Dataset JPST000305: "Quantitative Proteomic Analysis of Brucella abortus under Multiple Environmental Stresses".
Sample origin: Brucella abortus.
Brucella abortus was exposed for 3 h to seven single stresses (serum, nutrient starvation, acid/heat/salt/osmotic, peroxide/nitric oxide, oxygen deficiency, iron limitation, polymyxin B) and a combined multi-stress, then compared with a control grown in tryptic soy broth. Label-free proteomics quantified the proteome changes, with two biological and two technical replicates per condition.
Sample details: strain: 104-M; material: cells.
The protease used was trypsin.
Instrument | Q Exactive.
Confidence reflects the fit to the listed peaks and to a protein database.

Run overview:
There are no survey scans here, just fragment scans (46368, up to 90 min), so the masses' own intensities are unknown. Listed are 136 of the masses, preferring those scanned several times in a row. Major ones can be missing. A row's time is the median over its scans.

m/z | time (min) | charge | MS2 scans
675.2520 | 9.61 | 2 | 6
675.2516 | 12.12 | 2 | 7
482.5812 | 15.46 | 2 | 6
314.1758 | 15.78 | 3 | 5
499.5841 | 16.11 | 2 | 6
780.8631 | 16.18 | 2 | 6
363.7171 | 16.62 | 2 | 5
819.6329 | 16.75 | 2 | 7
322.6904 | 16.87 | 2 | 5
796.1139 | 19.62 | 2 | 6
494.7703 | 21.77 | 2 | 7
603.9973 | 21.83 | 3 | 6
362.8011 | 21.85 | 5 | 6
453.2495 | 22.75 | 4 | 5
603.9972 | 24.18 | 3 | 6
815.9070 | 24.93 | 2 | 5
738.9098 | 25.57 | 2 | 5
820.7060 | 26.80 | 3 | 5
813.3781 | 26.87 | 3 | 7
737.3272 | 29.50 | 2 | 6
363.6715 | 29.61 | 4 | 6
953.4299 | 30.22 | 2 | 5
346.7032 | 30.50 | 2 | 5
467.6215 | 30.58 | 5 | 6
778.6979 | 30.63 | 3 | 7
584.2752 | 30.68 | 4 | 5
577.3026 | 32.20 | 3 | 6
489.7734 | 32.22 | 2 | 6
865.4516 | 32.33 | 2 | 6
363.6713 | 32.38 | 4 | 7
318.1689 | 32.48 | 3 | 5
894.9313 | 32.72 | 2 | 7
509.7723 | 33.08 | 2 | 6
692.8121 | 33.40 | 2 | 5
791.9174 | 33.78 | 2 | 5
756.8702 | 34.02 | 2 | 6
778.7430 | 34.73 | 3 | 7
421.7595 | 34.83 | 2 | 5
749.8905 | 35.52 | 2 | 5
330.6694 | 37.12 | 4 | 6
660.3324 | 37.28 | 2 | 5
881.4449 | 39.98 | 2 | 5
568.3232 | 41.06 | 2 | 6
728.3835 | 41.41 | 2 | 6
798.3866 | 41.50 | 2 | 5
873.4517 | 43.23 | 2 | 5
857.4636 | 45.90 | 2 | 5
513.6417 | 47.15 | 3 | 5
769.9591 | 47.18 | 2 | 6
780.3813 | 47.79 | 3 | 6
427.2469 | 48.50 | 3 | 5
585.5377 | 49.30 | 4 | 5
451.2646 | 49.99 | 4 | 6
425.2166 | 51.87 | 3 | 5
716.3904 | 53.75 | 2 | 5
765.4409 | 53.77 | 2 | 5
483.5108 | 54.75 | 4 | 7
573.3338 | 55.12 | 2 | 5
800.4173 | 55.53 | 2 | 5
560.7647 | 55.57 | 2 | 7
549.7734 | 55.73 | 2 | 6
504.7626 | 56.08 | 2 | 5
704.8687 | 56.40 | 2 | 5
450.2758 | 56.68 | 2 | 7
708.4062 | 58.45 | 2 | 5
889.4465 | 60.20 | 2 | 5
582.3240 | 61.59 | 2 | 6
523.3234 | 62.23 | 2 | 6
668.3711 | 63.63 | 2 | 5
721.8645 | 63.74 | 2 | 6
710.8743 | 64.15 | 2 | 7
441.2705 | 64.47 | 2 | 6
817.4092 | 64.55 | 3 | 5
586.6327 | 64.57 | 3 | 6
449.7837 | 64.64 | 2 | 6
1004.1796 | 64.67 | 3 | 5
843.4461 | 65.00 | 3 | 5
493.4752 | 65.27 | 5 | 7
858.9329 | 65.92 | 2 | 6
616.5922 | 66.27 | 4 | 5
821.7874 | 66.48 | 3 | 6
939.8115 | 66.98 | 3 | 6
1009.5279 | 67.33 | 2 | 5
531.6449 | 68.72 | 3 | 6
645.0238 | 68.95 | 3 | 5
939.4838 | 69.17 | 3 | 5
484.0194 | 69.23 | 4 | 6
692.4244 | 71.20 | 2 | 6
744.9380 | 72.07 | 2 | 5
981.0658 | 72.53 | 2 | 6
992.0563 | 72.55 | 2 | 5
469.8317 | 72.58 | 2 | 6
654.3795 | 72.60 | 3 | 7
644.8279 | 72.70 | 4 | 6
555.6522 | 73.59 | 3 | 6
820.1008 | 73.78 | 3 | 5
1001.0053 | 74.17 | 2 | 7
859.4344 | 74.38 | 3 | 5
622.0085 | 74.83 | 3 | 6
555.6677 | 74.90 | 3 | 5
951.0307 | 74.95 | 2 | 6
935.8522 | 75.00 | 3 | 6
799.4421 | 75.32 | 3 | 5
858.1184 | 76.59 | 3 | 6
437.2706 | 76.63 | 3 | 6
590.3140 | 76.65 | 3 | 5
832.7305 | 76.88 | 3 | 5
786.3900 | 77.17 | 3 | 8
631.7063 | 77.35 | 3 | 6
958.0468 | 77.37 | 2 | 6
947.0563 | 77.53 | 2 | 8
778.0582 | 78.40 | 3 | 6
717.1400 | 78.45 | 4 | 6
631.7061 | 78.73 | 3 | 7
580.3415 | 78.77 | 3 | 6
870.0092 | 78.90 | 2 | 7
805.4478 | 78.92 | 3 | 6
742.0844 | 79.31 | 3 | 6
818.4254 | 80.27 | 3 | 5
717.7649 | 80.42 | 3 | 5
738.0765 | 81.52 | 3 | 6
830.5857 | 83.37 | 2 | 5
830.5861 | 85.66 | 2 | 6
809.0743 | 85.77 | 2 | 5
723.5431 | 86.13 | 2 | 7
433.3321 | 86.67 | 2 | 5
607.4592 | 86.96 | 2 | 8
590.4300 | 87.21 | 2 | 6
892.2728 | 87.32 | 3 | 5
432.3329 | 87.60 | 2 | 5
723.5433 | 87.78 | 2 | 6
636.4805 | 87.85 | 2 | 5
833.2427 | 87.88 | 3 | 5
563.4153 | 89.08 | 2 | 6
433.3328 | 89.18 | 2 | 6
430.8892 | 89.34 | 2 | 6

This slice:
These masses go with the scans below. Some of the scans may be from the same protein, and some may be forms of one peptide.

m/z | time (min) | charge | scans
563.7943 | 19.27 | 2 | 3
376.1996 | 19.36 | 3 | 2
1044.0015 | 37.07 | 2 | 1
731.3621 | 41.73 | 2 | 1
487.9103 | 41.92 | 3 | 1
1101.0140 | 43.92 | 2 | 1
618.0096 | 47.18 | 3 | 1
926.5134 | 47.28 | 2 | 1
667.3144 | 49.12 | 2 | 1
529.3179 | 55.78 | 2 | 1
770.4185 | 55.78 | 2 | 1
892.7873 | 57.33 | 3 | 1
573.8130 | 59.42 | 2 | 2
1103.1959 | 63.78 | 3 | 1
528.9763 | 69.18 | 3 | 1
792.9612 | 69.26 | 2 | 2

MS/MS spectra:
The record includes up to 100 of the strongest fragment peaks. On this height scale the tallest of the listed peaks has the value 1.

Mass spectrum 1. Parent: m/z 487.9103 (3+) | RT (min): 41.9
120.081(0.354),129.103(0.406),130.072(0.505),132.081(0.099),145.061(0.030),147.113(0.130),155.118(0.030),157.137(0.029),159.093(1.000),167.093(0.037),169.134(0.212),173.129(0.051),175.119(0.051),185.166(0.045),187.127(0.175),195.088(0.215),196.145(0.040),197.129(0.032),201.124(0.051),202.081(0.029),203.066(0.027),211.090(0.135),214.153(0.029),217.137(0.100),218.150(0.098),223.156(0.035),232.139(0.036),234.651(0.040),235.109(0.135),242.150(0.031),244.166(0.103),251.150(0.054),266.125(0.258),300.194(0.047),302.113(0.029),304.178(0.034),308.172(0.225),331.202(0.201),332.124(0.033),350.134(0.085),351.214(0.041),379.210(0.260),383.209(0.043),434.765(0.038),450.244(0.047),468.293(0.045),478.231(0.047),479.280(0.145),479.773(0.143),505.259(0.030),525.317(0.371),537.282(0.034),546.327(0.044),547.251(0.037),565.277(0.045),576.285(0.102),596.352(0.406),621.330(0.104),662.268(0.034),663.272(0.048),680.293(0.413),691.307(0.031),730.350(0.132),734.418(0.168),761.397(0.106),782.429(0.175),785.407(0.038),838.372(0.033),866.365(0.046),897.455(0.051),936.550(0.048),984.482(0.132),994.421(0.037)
Interpreted peaks:
147.113: y1 +K
218.150: y2 +A
468.293: y4 +HI
234.651: y4²⁺
525.317: y5 +G
596.352: y6 +A
782.429: y7 +W
897.455: y8 +D
984.482: y9 +S
478.231: b4
680.293: b6 +SD
866.365: b7 +W
994.421: b9 +AG
129.103: y1-H2O
201.124: y2-NH3
383.209: y7-NH3²⁺
547.251: b5-H2O
662.268: b6-H2O
663.272: b6-NH3
838.372: a7
167.093: int(GH-CO)
195.088: int(GH)
203.066: int(SD)
223.156: int(HI-CO)
235.109: int(FS)
251.150: int(HI)
266.125: int(AGH)
302.113: int(DW)
308.172: int(GHI)
332.124: int(SDF-H2O)
350.134: int(SDF)
379.210: int(AGHI)
120.081: F immonium
159.093: W immonium
Top hit: KSDFSDWAGHIAK
ID confidence: 99%

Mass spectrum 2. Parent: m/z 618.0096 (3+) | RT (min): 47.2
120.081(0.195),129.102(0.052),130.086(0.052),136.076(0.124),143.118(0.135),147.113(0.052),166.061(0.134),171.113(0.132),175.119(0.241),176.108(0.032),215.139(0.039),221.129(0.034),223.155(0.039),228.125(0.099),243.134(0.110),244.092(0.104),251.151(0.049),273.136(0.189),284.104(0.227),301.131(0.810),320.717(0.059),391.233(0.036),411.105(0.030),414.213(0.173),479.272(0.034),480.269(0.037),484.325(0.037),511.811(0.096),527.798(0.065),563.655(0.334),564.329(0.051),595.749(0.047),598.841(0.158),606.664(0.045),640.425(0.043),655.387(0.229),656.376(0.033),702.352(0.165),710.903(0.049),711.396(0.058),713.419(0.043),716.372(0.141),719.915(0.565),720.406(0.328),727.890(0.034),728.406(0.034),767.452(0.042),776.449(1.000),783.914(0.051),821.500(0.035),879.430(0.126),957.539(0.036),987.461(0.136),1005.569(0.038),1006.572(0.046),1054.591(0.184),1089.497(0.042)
Interpreted peaks:
175.119: y1 +R
484.325: y4 +PLV
640.425: y5 +R
320.717: y5²⁺
511.811: y9²⁺
598.841: y11²⁺ +SS
655.387: y12²⁺ +I
719.915: y13²⁺ +E
480.269: y13³⁺
776.449: y14²⁺ +L
563.655: y15³⁺ +H
301.131: b2 +YH
414.213: b3 +L
710.903: y13-H2O²⁺
711.396: y13-NH3²⁺
767.452: y14-H2O²⁺
273.136: a2
143.118: int(GI-CO)
171.113: int(GI)
215.139: int(LE-CO)
223.155: int(HL-CO)
243.134: int(LE)
251.151: int(HL)
136.076: Y immonium
Top hit: YHLEISSPGIDRPLVR
ID confidence: 99%

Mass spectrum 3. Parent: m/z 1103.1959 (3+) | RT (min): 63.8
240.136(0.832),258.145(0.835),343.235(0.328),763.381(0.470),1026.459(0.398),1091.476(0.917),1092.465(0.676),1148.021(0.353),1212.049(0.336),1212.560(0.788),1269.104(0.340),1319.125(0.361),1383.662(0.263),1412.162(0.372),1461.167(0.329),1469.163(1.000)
Interpreted peaks:
763.381: y6
1091.476: y19²⁺
1148.021: y20²⁺ +I
1212.049: y21²⁺ +Q
1319.125: y23²⁺ +TL
1469.163: y26²⁺ +N[+0.9840]GQ
258.145: b3 +LSG
240.136: b3-H2O
1212.560: y21²⁺ M+1
Top hit: LSGLN[+0.9840]GQTLQIMAERPDGTMTVDDC[+57.0215]ELVSR
ID confidence: 25%
Other candidates: LSGLNGQ[+0.9840]TLQIMAERPDGTMTVDDC[+57.0215]ELVSR (confidence 20%); LSGLNGQTLQ[+0.9840]IMAERPDGTMTVDDC[+57.0215]ELVSR (confidence 10%)

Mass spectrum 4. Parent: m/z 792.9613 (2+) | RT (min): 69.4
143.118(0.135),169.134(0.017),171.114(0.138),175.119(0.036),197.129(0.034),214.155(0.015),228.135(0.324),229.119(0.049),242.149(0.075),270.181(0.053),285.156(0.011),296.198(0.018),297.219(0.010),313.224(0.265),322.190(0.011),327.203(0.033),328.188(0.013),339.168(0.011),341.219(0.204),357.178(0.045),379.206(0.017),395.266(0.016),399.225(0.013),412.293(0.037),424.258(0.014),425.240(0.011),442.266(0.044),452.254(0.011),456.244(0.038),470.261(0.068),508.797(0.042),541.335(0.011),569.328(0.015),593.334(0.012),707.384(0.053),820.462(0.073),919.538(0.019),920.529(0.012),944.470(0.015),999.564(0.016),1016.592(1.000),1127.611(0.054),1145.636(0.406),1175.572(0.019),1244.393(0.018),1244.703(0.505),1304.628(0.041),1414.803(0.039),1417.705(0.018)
Interpreted peaks:
175.119: y1 +R
322.190: y2 +F
379.206: y3 +G
593.334: y5 +TL
707.384: y6 +N
820.462: y7 +I
919.538: y8 +V
1016.592: y9 +P
508.797: y9²⁺
1145.636: y10 +E
1244.703: y11 +V
1414.803: y13 +GI
171.114: b2 +VA
228.135: b3 +G
341.219: b4 +I
569.328: b6 +VE
999.564: y9-NH3
1127.611: y10-H2O
143.118: a2
313.224: a4
541.335: a6
169.134: int(PV-CO)
197.129: int(PV)
229.119: int(VE)
242.149: int(AGI)
270.181: int(GIV)
327.203: int(VIN)
399.225: int(GIVE)
424.258: int(PVIN)
425.240: int(VEPV)
442.266: int(INTL)
Top hit: VAGIVEPVINTLGFR
ID confidence: 99%

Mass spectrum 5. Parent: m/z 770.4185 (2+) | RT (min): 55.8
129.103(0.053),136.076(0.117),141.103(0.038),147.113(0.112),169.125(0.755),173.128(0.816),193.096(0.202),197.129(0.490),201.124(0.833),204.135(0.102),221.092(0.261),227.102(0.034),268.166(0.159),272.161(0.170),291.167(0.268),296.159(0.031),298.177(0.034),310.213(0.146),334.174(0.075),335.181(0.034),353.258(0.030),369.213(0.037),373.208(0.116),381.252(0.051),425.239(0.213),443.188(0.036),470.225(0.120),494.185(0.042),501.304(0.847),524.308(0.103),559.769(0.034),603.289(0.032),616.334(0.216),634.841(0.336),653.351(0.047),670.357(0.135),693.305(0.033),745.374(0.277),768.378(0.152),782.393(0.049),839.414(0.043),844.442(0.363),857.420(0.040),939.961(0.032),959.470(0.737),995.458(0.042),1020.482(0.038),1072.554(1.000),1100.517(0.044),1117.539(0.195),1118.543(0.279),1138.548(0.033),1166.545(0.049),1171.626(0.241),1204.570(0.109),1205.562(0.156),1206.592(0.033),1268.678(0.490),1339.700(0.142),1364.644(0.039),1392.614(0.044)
Interpreted peaks:
147.113: y1 +K
204.135: y2 +G
291.167: y3 +S
501.304: y5 +PI
616.334: y6 +D
745.374: y7 +E
844.442: y8 +V
959.470: y9 +D
1072.554: y10 +L
1171.626: y11 +V
1268.678: y12 +P
634.841: y12²⁺
670.357: y13²⁺ +A
201.124: b2 +TV
272.161: b3 +A
369.213: b4 +P
129.103: y1-H2O
173.128: a2
197.129: int(PV)
268.166: int(VAP)
298.177: int(PIS)
310.213: int(PVL)
381.252: int(APVL)
425.239: int(PVLD)
524.308: int(PVLDV)
653.351: int(PVLDVE)
Top hit: TVAPVLDVEDPISGK
ID confidence: 99%

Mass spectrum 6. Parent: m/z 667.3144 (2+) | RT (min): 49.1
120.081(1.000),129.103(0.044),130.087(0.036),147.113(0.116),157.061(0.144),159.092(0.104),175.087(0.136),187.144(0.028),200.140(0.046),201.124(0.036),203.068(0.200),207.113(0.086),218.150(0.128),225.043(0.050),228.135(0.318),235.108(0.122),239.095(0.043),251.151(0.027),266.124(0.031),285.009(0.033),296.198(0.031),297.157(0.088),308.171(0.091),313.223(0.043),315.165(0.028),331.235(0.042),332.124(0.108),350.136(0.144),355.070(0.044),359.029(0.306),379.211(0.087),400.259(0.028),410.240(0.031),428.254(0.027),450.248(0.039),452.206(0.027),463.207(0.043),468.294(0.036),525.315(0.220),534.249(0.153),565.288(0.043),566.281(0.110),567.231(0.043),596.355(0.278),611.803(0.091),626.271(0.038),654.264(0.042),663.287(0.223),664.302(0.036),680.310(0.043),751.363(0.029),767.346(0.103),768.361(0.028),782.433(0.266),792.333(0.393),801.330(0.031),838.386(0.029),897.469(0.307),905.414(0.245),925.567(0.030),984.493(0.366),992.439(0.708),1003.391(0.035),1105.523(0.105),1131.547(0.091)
Against scan 1, the neutral mass is about 128.09 Da lighter. The peaks in common include scan 1's y1, y2, y4, y5, y6, y7, y8 and y9. Shifted by that mass: scan 1's b4 to 350.136 (b3 here).
Interpreted peaks:
147.113: y1 +K
218.150: y2 +A
331.235: y3 +I
468.294: y4 +H
525.315: y5 +G
596.355: y6 +A
782.433: y7 +W
897.469: y8 +D
984.493: y9 +S
566.281: y10²⁺ +F
203.068: b2 +SD
350.136: b3 +F
1003.391: b9
129.103: y1-H2O
130.087: y1-NH3
200.140: y2-H2O
201.124: y2-NH3
313.223: y3-H2O
332.124: b3-H2O
207.113: int(FS-CO)
235.108: int(FS)
251.151: int(HI)
266.124: int(AGH)
308.171: int(GHI)
379.211: int(AGHI)
452.206: int(WAGH)
120.081: F immonium
159.092: W immonium
Top hit: SDFSDWAGHIAK
ID confidence: 99%
Likely also present: GGLLSLEEAC[+57.0215]QR/2 at m/z 666.83, with b3 228.135, b5 428.254, y3 463.207, y4 534.249, y5 663.287, y6 792.333, y7 905.414

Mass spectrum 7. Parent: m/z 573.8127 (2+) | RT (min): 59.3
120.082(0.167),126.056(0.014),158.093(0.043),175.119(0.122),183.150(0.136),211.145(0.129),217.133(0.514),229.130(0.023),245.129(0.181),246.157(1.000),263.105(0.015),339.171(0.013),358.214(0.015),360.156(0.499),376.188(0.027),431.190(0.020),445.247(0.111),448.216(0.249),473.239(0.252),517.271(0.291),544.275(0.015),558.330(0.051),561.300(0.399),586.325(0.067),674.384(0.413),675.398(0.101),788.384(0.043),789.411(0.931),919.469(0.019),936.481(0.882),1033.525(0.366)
Interpreted peaks:
175.119: y1 +R
246.157: y2 +A
448.216: y4 +SD
561.300: y5 +I
674.384: y6 +L
789.411: y7 +D
936.481: y8 +F
1033.525: y9 +P
517.271: y9²⁺
211.145: b2 +IP
358.214: b3 +F
473.239: b4 +D
586.325: b5 +L
158.093: y1-NH3
229.130: y2-NH3
431.190: y4-NH3
544.275: y5-NH3
183.150: a2
445.247: a4
558.330: a5
217.133: int(PF-CO)
245.129: int(PF)
263.105: int(FD)
360.156: int(PFD)
376.188: int(FDL)
120.082: F immonium
Top hit: IPFDLISDAR
ID confidence: 99%

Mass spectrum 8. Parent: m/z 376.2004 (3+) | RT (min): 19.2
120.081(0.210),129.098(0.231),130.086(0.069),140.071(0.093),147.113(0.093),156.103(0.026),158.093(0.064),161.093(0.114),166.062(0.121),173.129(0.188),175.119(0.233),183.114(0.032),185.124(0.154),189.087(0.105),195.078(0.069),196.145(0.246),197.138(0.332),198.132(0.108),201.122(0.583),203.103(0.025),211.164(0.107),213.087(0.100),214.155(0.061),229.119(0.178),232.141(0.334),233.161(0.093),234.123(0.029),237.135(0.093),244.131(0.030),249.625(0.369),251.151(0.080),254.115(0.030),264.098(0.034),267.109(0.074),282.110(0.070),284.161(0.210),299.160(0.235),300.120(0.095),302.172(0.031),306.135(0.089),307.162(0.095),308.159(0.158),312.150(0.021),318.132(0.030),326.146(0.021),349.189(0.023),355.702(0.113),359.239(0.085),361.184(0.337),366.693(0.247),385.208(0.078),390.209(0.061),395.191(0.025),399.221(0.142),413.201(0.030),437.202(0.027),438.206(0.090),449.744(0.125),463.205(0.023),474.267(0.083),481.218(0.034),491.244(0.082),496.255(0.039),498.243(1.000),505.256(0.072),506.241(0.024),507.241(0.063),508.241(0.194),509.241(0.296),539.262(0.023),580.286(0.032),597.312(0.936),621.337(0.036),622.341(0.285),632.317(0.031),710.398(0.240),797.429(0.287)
Interpreted peaks:
175.119: y1 +R
232.141: y2 +G
361.184: y3 +E
498.243: y4 +H
249.625: y4²⁺
597.312: y5 +V
299.160: y5²⁺
710.398: y6 +I
355.702: y6²⁺
797.429: y7 +S
399.221: y7²⁺
449.744: y8²⁺ +T
229.119: b2 +VE
158.093: y1-NH3
481.218: y4-NH3
580.286: y5-NH3
390.209: y7-H2O²⁺
505.256: y9-H2O²⁺
201.122: a2
302.172: a3
161.093: int(TS-CO)
189.087: int(TS)
237.135: int(VH)
267.109: int(HE)
300.120: int(ETS-H2O)
318.132: int(ETS)
Top hit: VETSIVHEGR
ID confidence: 99%

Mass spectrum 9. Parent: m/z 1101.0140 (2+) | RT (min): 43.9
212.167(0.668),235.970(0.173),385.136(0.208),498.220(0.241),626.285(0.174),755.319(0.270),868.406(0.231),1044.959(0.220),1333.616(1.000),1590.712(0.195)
Interpreted peaks:
1333.616: y12
1590.712: y15 +GAE
498.220: b5
868.406: b9
385.136: int(PGDD)
Top hit: IPGDDLGAEPEDVASTETQEK
ID confidence: 60%

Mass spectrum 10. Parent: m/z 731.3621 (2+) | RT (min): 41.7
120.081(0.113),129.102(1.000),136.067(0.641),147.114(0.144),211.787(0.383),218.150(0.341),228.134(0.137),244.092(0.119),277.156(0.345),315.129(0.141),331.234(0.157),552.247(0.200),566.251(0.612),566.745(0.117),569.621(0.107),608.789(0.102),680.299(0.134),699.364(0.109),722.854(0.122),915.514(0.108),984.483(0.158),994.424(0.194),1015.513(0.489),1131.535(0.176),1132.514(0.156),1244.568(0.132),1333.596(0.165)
The same neutral mass as scan 1, in a different charge state and at about the same time. The peaks in common include scan 1's b6, b9, y1, y2 and y9.
Interpreted peaks:
147.114: y1 +K
218.150: y2 +A
331.234: y3 +I
984.483: y9
1333.596: y12 +SDF
680.299: b6
994.424: b9 +WAG
566.251: b10²⁺ +H
1244.568: b11 +I
129.102: y1-H2O
722.854: p-NH3²⁺
120.081: F immonium
Top hit: KSDFSDWAGHIAK
ID confidence: 99%

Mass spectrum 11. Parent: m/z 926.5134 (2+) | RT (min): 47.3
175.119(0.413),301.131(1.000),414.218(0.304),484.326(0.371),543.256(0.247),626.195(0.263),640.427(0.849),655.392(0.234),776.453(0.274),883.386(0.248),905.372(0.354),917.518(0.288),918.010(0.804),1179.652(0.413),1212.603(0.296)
Same neutral mass as scan 2, in a different charge state and at about the same time. The peaks in common include scan 2's b2, b3, y1, y4, y5, y12²⁺ and y14²⁺.
Interpreted peaks:
175.119: y1 +R
484.326: y4 +PLV
640.427: y5 +R
655.392: y12²⁺
776.453: y14²⁺ +LE
301.131: b2 +YH
414.218: b3 +L
543.256: b4 +E
1212.603: b11
1179.652: y11-NH3
917.518: p-H2O²⁺
918.010: p-NH3²⁺
Top hit: YHLEISSPGIDRPLVR
ID confidence: 90%

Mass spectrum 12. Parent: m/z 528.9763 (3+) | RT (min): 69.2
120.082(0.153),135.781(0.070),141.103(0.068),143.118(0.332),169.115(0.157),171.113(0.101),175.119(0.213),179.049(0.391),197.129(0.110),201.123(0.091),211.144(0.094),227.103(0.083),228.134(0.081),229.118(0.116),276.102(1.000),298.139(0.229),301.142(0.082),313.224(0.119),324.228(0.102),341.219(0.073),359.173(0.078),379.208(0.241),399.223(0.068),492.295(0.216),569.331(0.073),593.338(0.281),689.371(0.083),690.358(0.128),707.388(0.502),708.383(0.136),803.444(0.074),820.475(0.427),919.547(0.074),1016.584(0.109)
The same neutral mass as scan 4, at another charge and at about the same time. The peaks in common include that scan's b6, y1, y3, y5, y6, y7, y8 and y9.
Interpreted peaks:
175.119: y1 +R
379.208: y3 +GF
492.295: y4 +L
593.338: y5 +T
707.388: y6 +N
820.475: y7 +I
919.547: y8 +V
1016.584: y9 +P
171.113: b2 +VA
228.134: b3 +G
341.219: b4 +I
569.331: b6 +VE
689.371: y6-H2O
690.358: y6-NH3
803.444: y7-NH3
143.118: a2
313.224: a4
197.129: int(PV)
201.123: int(VE-CO)
227.103: int(EP)
229.118: int(VE)
399.223: int(GIVE)
120.082: F immonium
Top hit: VAGIVEPVINTLGFR
ID confidence: 99%

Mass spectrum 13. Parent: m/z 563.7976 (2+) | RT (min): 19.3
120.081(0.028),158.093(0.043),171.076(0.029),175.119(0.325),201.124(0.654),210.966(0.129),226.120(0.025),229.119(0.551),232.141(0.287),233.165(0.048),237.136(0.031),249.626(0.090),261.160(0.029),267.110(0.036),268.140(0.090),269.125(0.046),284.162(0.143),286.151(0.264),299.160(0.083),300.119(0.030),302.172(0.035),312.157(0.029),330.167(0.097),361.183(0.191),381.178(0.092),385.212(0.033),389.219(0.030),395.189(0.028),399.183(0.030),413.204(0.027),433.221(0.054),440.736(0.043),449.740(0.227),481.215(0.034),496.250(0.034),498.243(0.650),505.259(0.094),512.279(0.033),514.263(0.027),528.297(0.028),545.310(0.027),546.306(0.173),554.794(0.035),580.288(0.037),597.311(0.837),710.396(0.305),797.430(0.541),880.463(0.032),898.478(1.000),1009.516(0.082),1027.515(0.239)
The same neutral mass as scan 8, in a different charge state and at about the same time. The peaks in common include scan 8's y2, y3, y4, y5, y5²⁺, y6, y7 and y8²⁺.
Interpreted peaks:
175.119: y1 +R
232.141: y2 +G
361.183: y3 +E
498.243: y4 +H
597.311: y5 +V
299.160: y5²⁺
710.396: y6 +I
797.430: y7 +S
898.478: y8 +T
449.740: y8²⁺
1027.515: y9 +E
514.263: y9²⁺
229.119: b2 +VE
330.167: b3 +T
158.093: y1-NH3
481.215: y4-NH3
580.288: y5-NH3
880.463: y8-H2O
440.736: y8-H2O²⁺
1009.516: y9-H2O
505.259: y9-H2O²⁺
312.157: b3-H2O
201.124: a2
302.172: a3
554.794: p-H2O²⁺
237.136: int(VH)
267.110: int(HE)
Top hit: VETSIVHEGR
ID confidence: 99%

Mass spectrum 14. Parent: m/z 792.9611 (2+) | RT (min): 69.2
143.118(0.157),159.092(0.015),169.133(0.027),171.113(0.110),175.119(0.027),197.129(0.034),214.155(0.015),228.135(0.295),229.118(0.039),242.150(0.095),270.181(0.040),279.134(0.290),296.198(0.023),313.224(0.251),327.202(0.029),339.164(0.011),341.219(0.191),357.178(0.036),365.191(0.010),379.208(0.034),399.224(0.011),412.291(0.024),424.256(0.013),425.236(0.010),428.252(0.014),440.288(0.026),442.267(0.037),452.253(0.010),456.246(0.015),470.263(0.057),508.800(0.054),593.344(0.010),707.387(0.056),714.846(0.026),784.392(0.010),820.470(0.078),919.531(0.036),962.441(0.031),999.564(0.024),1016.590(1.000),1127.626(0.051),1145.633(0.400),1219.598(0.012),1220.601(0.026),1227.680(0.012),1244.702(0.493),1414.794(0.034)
Same precursor as scan 4 and at about the same time. Recurring here: that scan's y5, y6, y7, y8, y9, y9²⁺, y10 and y11.
Interpreted peaks:
175.119: y1 +R
379.208: y3 +GF
593.344: y5 +TL
707.387: y6 +N
820.470: y7 +I
919.531: y8 +V
1016.590: y9 +P
508.800: y9²⁺
1145.633: y10 +E
1244.702: y11 +V
171.113: b2 +VA
228.135: b3 +G
341.219: b4 +I
440.288: b5 +V
999.564: y9-NH3
1127.626: y10-H2O
1227.680: y11-NH3
143.118: a2
313.224: a4
412.291: a5
169.133: int(PV-CO)
197.129: int(PV)
229.118: int(VE)
242.150: int(AGI)
270.181: int(GIV)
327.202: int(VIN)
399.224: int(GIVE)
424.256: int(PVIN)
428.252: int(VINT)
442.267: int(INTL)
Top hit: VAGIVEPVINTLGFR
ID confidence: 99%

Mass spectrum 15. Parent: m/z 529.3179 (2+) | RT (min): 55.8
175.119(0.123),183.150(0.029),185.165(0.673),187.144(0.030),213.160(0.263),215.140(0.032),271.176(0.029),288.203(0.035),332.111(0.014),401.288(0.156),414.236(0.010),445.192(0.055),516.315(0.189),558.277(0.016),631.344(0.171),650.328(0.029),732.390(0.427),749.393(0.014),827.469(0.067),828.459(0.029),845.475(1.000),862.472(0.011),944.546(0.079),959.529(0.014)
Interpreted peaks:
175.119: y1 +R
288.203: y2 +I
401.288: y3 +L
516.315: y4 +D
631.344: y5 +D
732.390: y6 +T
845.475: y7 +L
944.546: y8 +V
213.160: b2 +LV
271.176: y2-NH3
827.469: y7-H2O
414.236: y7-H2O²⁺
185.165: a2
187.144: int(LT-CO)
215.140: int(LT)
332.111: int(TDD)
445.192: int(LTDD)
Top hit: LVLTDDLIR
ID confidence: 99%

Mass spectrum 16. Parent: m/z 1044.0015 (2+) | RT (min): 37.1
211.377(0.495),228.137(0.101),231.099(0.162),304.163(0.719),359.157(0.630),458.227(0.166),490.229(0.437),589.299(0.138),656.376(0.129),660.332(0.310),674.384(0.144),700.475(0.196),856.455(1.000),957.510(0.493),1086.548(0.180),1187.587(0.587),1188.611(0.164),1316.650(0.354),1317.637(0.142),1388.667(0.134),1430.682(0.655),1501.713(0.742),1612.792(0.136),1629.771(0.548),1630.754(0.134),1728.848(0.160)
Interpreted peaks:
304.163: y2 +ER
490.229: y4 +AD
589.299: y5 +V
660.332: y6 +A
856.455: y8 +PV
957.510: y9 +T
1086.548: y10 +E
1187.587: y11 +T
1316.650: y12 +E
1430.682: y13 +N
1501.713: y14 +A
1629.771: y15 +Q
1728.848: y16 +V
231.099: b2 +TE
359.157: b3 +Q
458.227: b4 +V
228.137: int(QV)
Top hit: TEQVQANETETPVAVADER
ID confidence: 99%

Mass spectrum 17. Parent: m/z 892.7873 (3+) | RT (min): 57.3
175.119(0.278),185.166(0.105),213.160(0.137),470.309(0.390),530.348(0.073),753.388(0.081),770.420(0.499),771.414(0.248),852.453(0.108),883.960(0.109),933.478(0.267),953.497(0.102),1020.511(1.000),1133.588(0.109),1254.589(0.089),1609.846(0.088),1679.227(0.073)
Interpreted peaks:
175.119: y1 +R
470.309: y4 +PVV
770.420: y7 +GNE
933.478: y8 +Y
1020.511: y9 +S
1133.588: y10 +I
213.160: b2 +IV
852.453: b9-H2O
185.166: a2
Top hit: IVVGEADSVTIESDQISYGNEPVVR
ID confidence: 90%

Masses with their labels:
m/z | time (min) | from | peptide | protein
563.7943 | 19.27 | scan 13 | VETSIVHEGR | rimP
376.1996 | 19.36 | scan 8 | VETSIVHEGR | rimP
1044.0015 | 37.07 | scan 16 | TEQVQANETETPVAVADER | rimP
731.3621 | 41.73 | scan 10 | KSDFSDWAGHIAK | rimP
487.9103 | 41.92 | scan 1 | KSDFSDWAGHIAK | rimP
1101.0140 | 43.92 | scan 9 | IPGDDLGAEPEDVASTETQEK (uncertain) | rimP, if the peptide is right
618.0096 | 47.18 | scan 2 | YHLEISSPGIDRPLVR | rimP
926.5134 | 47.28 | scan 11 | YHLEISSPGIDRPLVR | rimP
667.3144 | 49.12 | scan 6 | SDFSDWAGHIAK | rimP
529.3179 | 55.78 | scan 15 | LVLTDDLIR | rimP
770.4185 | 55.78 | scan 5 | TVAPVLDVEDPISGK | rimP
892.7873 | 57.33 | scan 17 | IVVGEADSVTIESDQISYGNEPVVR | rimP
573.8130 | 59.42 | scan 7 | IPFDLISDAR | rimP
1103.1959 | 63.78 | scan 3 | LSGLN[+0.9840]GQTLQIMAERPDGTMTVDDC[+57.0215]ELVSR (only a guess) | rimP, if the peptide is right
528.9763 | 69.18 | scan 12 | VAGIVEPVINTLGFR | rimP
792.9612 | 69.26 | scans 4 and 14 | VAGIVEPVINTLGFR | rimP

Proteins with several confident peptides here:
- Scans 1, 2, 4, 5, 6, 7, 8, 10, 11, 12, 13, 14, 15, 16 and 17: 10 peptides of Ribosome maturation factor RimP (rimP, Q57AA3). These scans cover residues 2-20, 31-45, 81-134 and 141-184 of its 219 residues. Scans 3 and 9 may belong here too.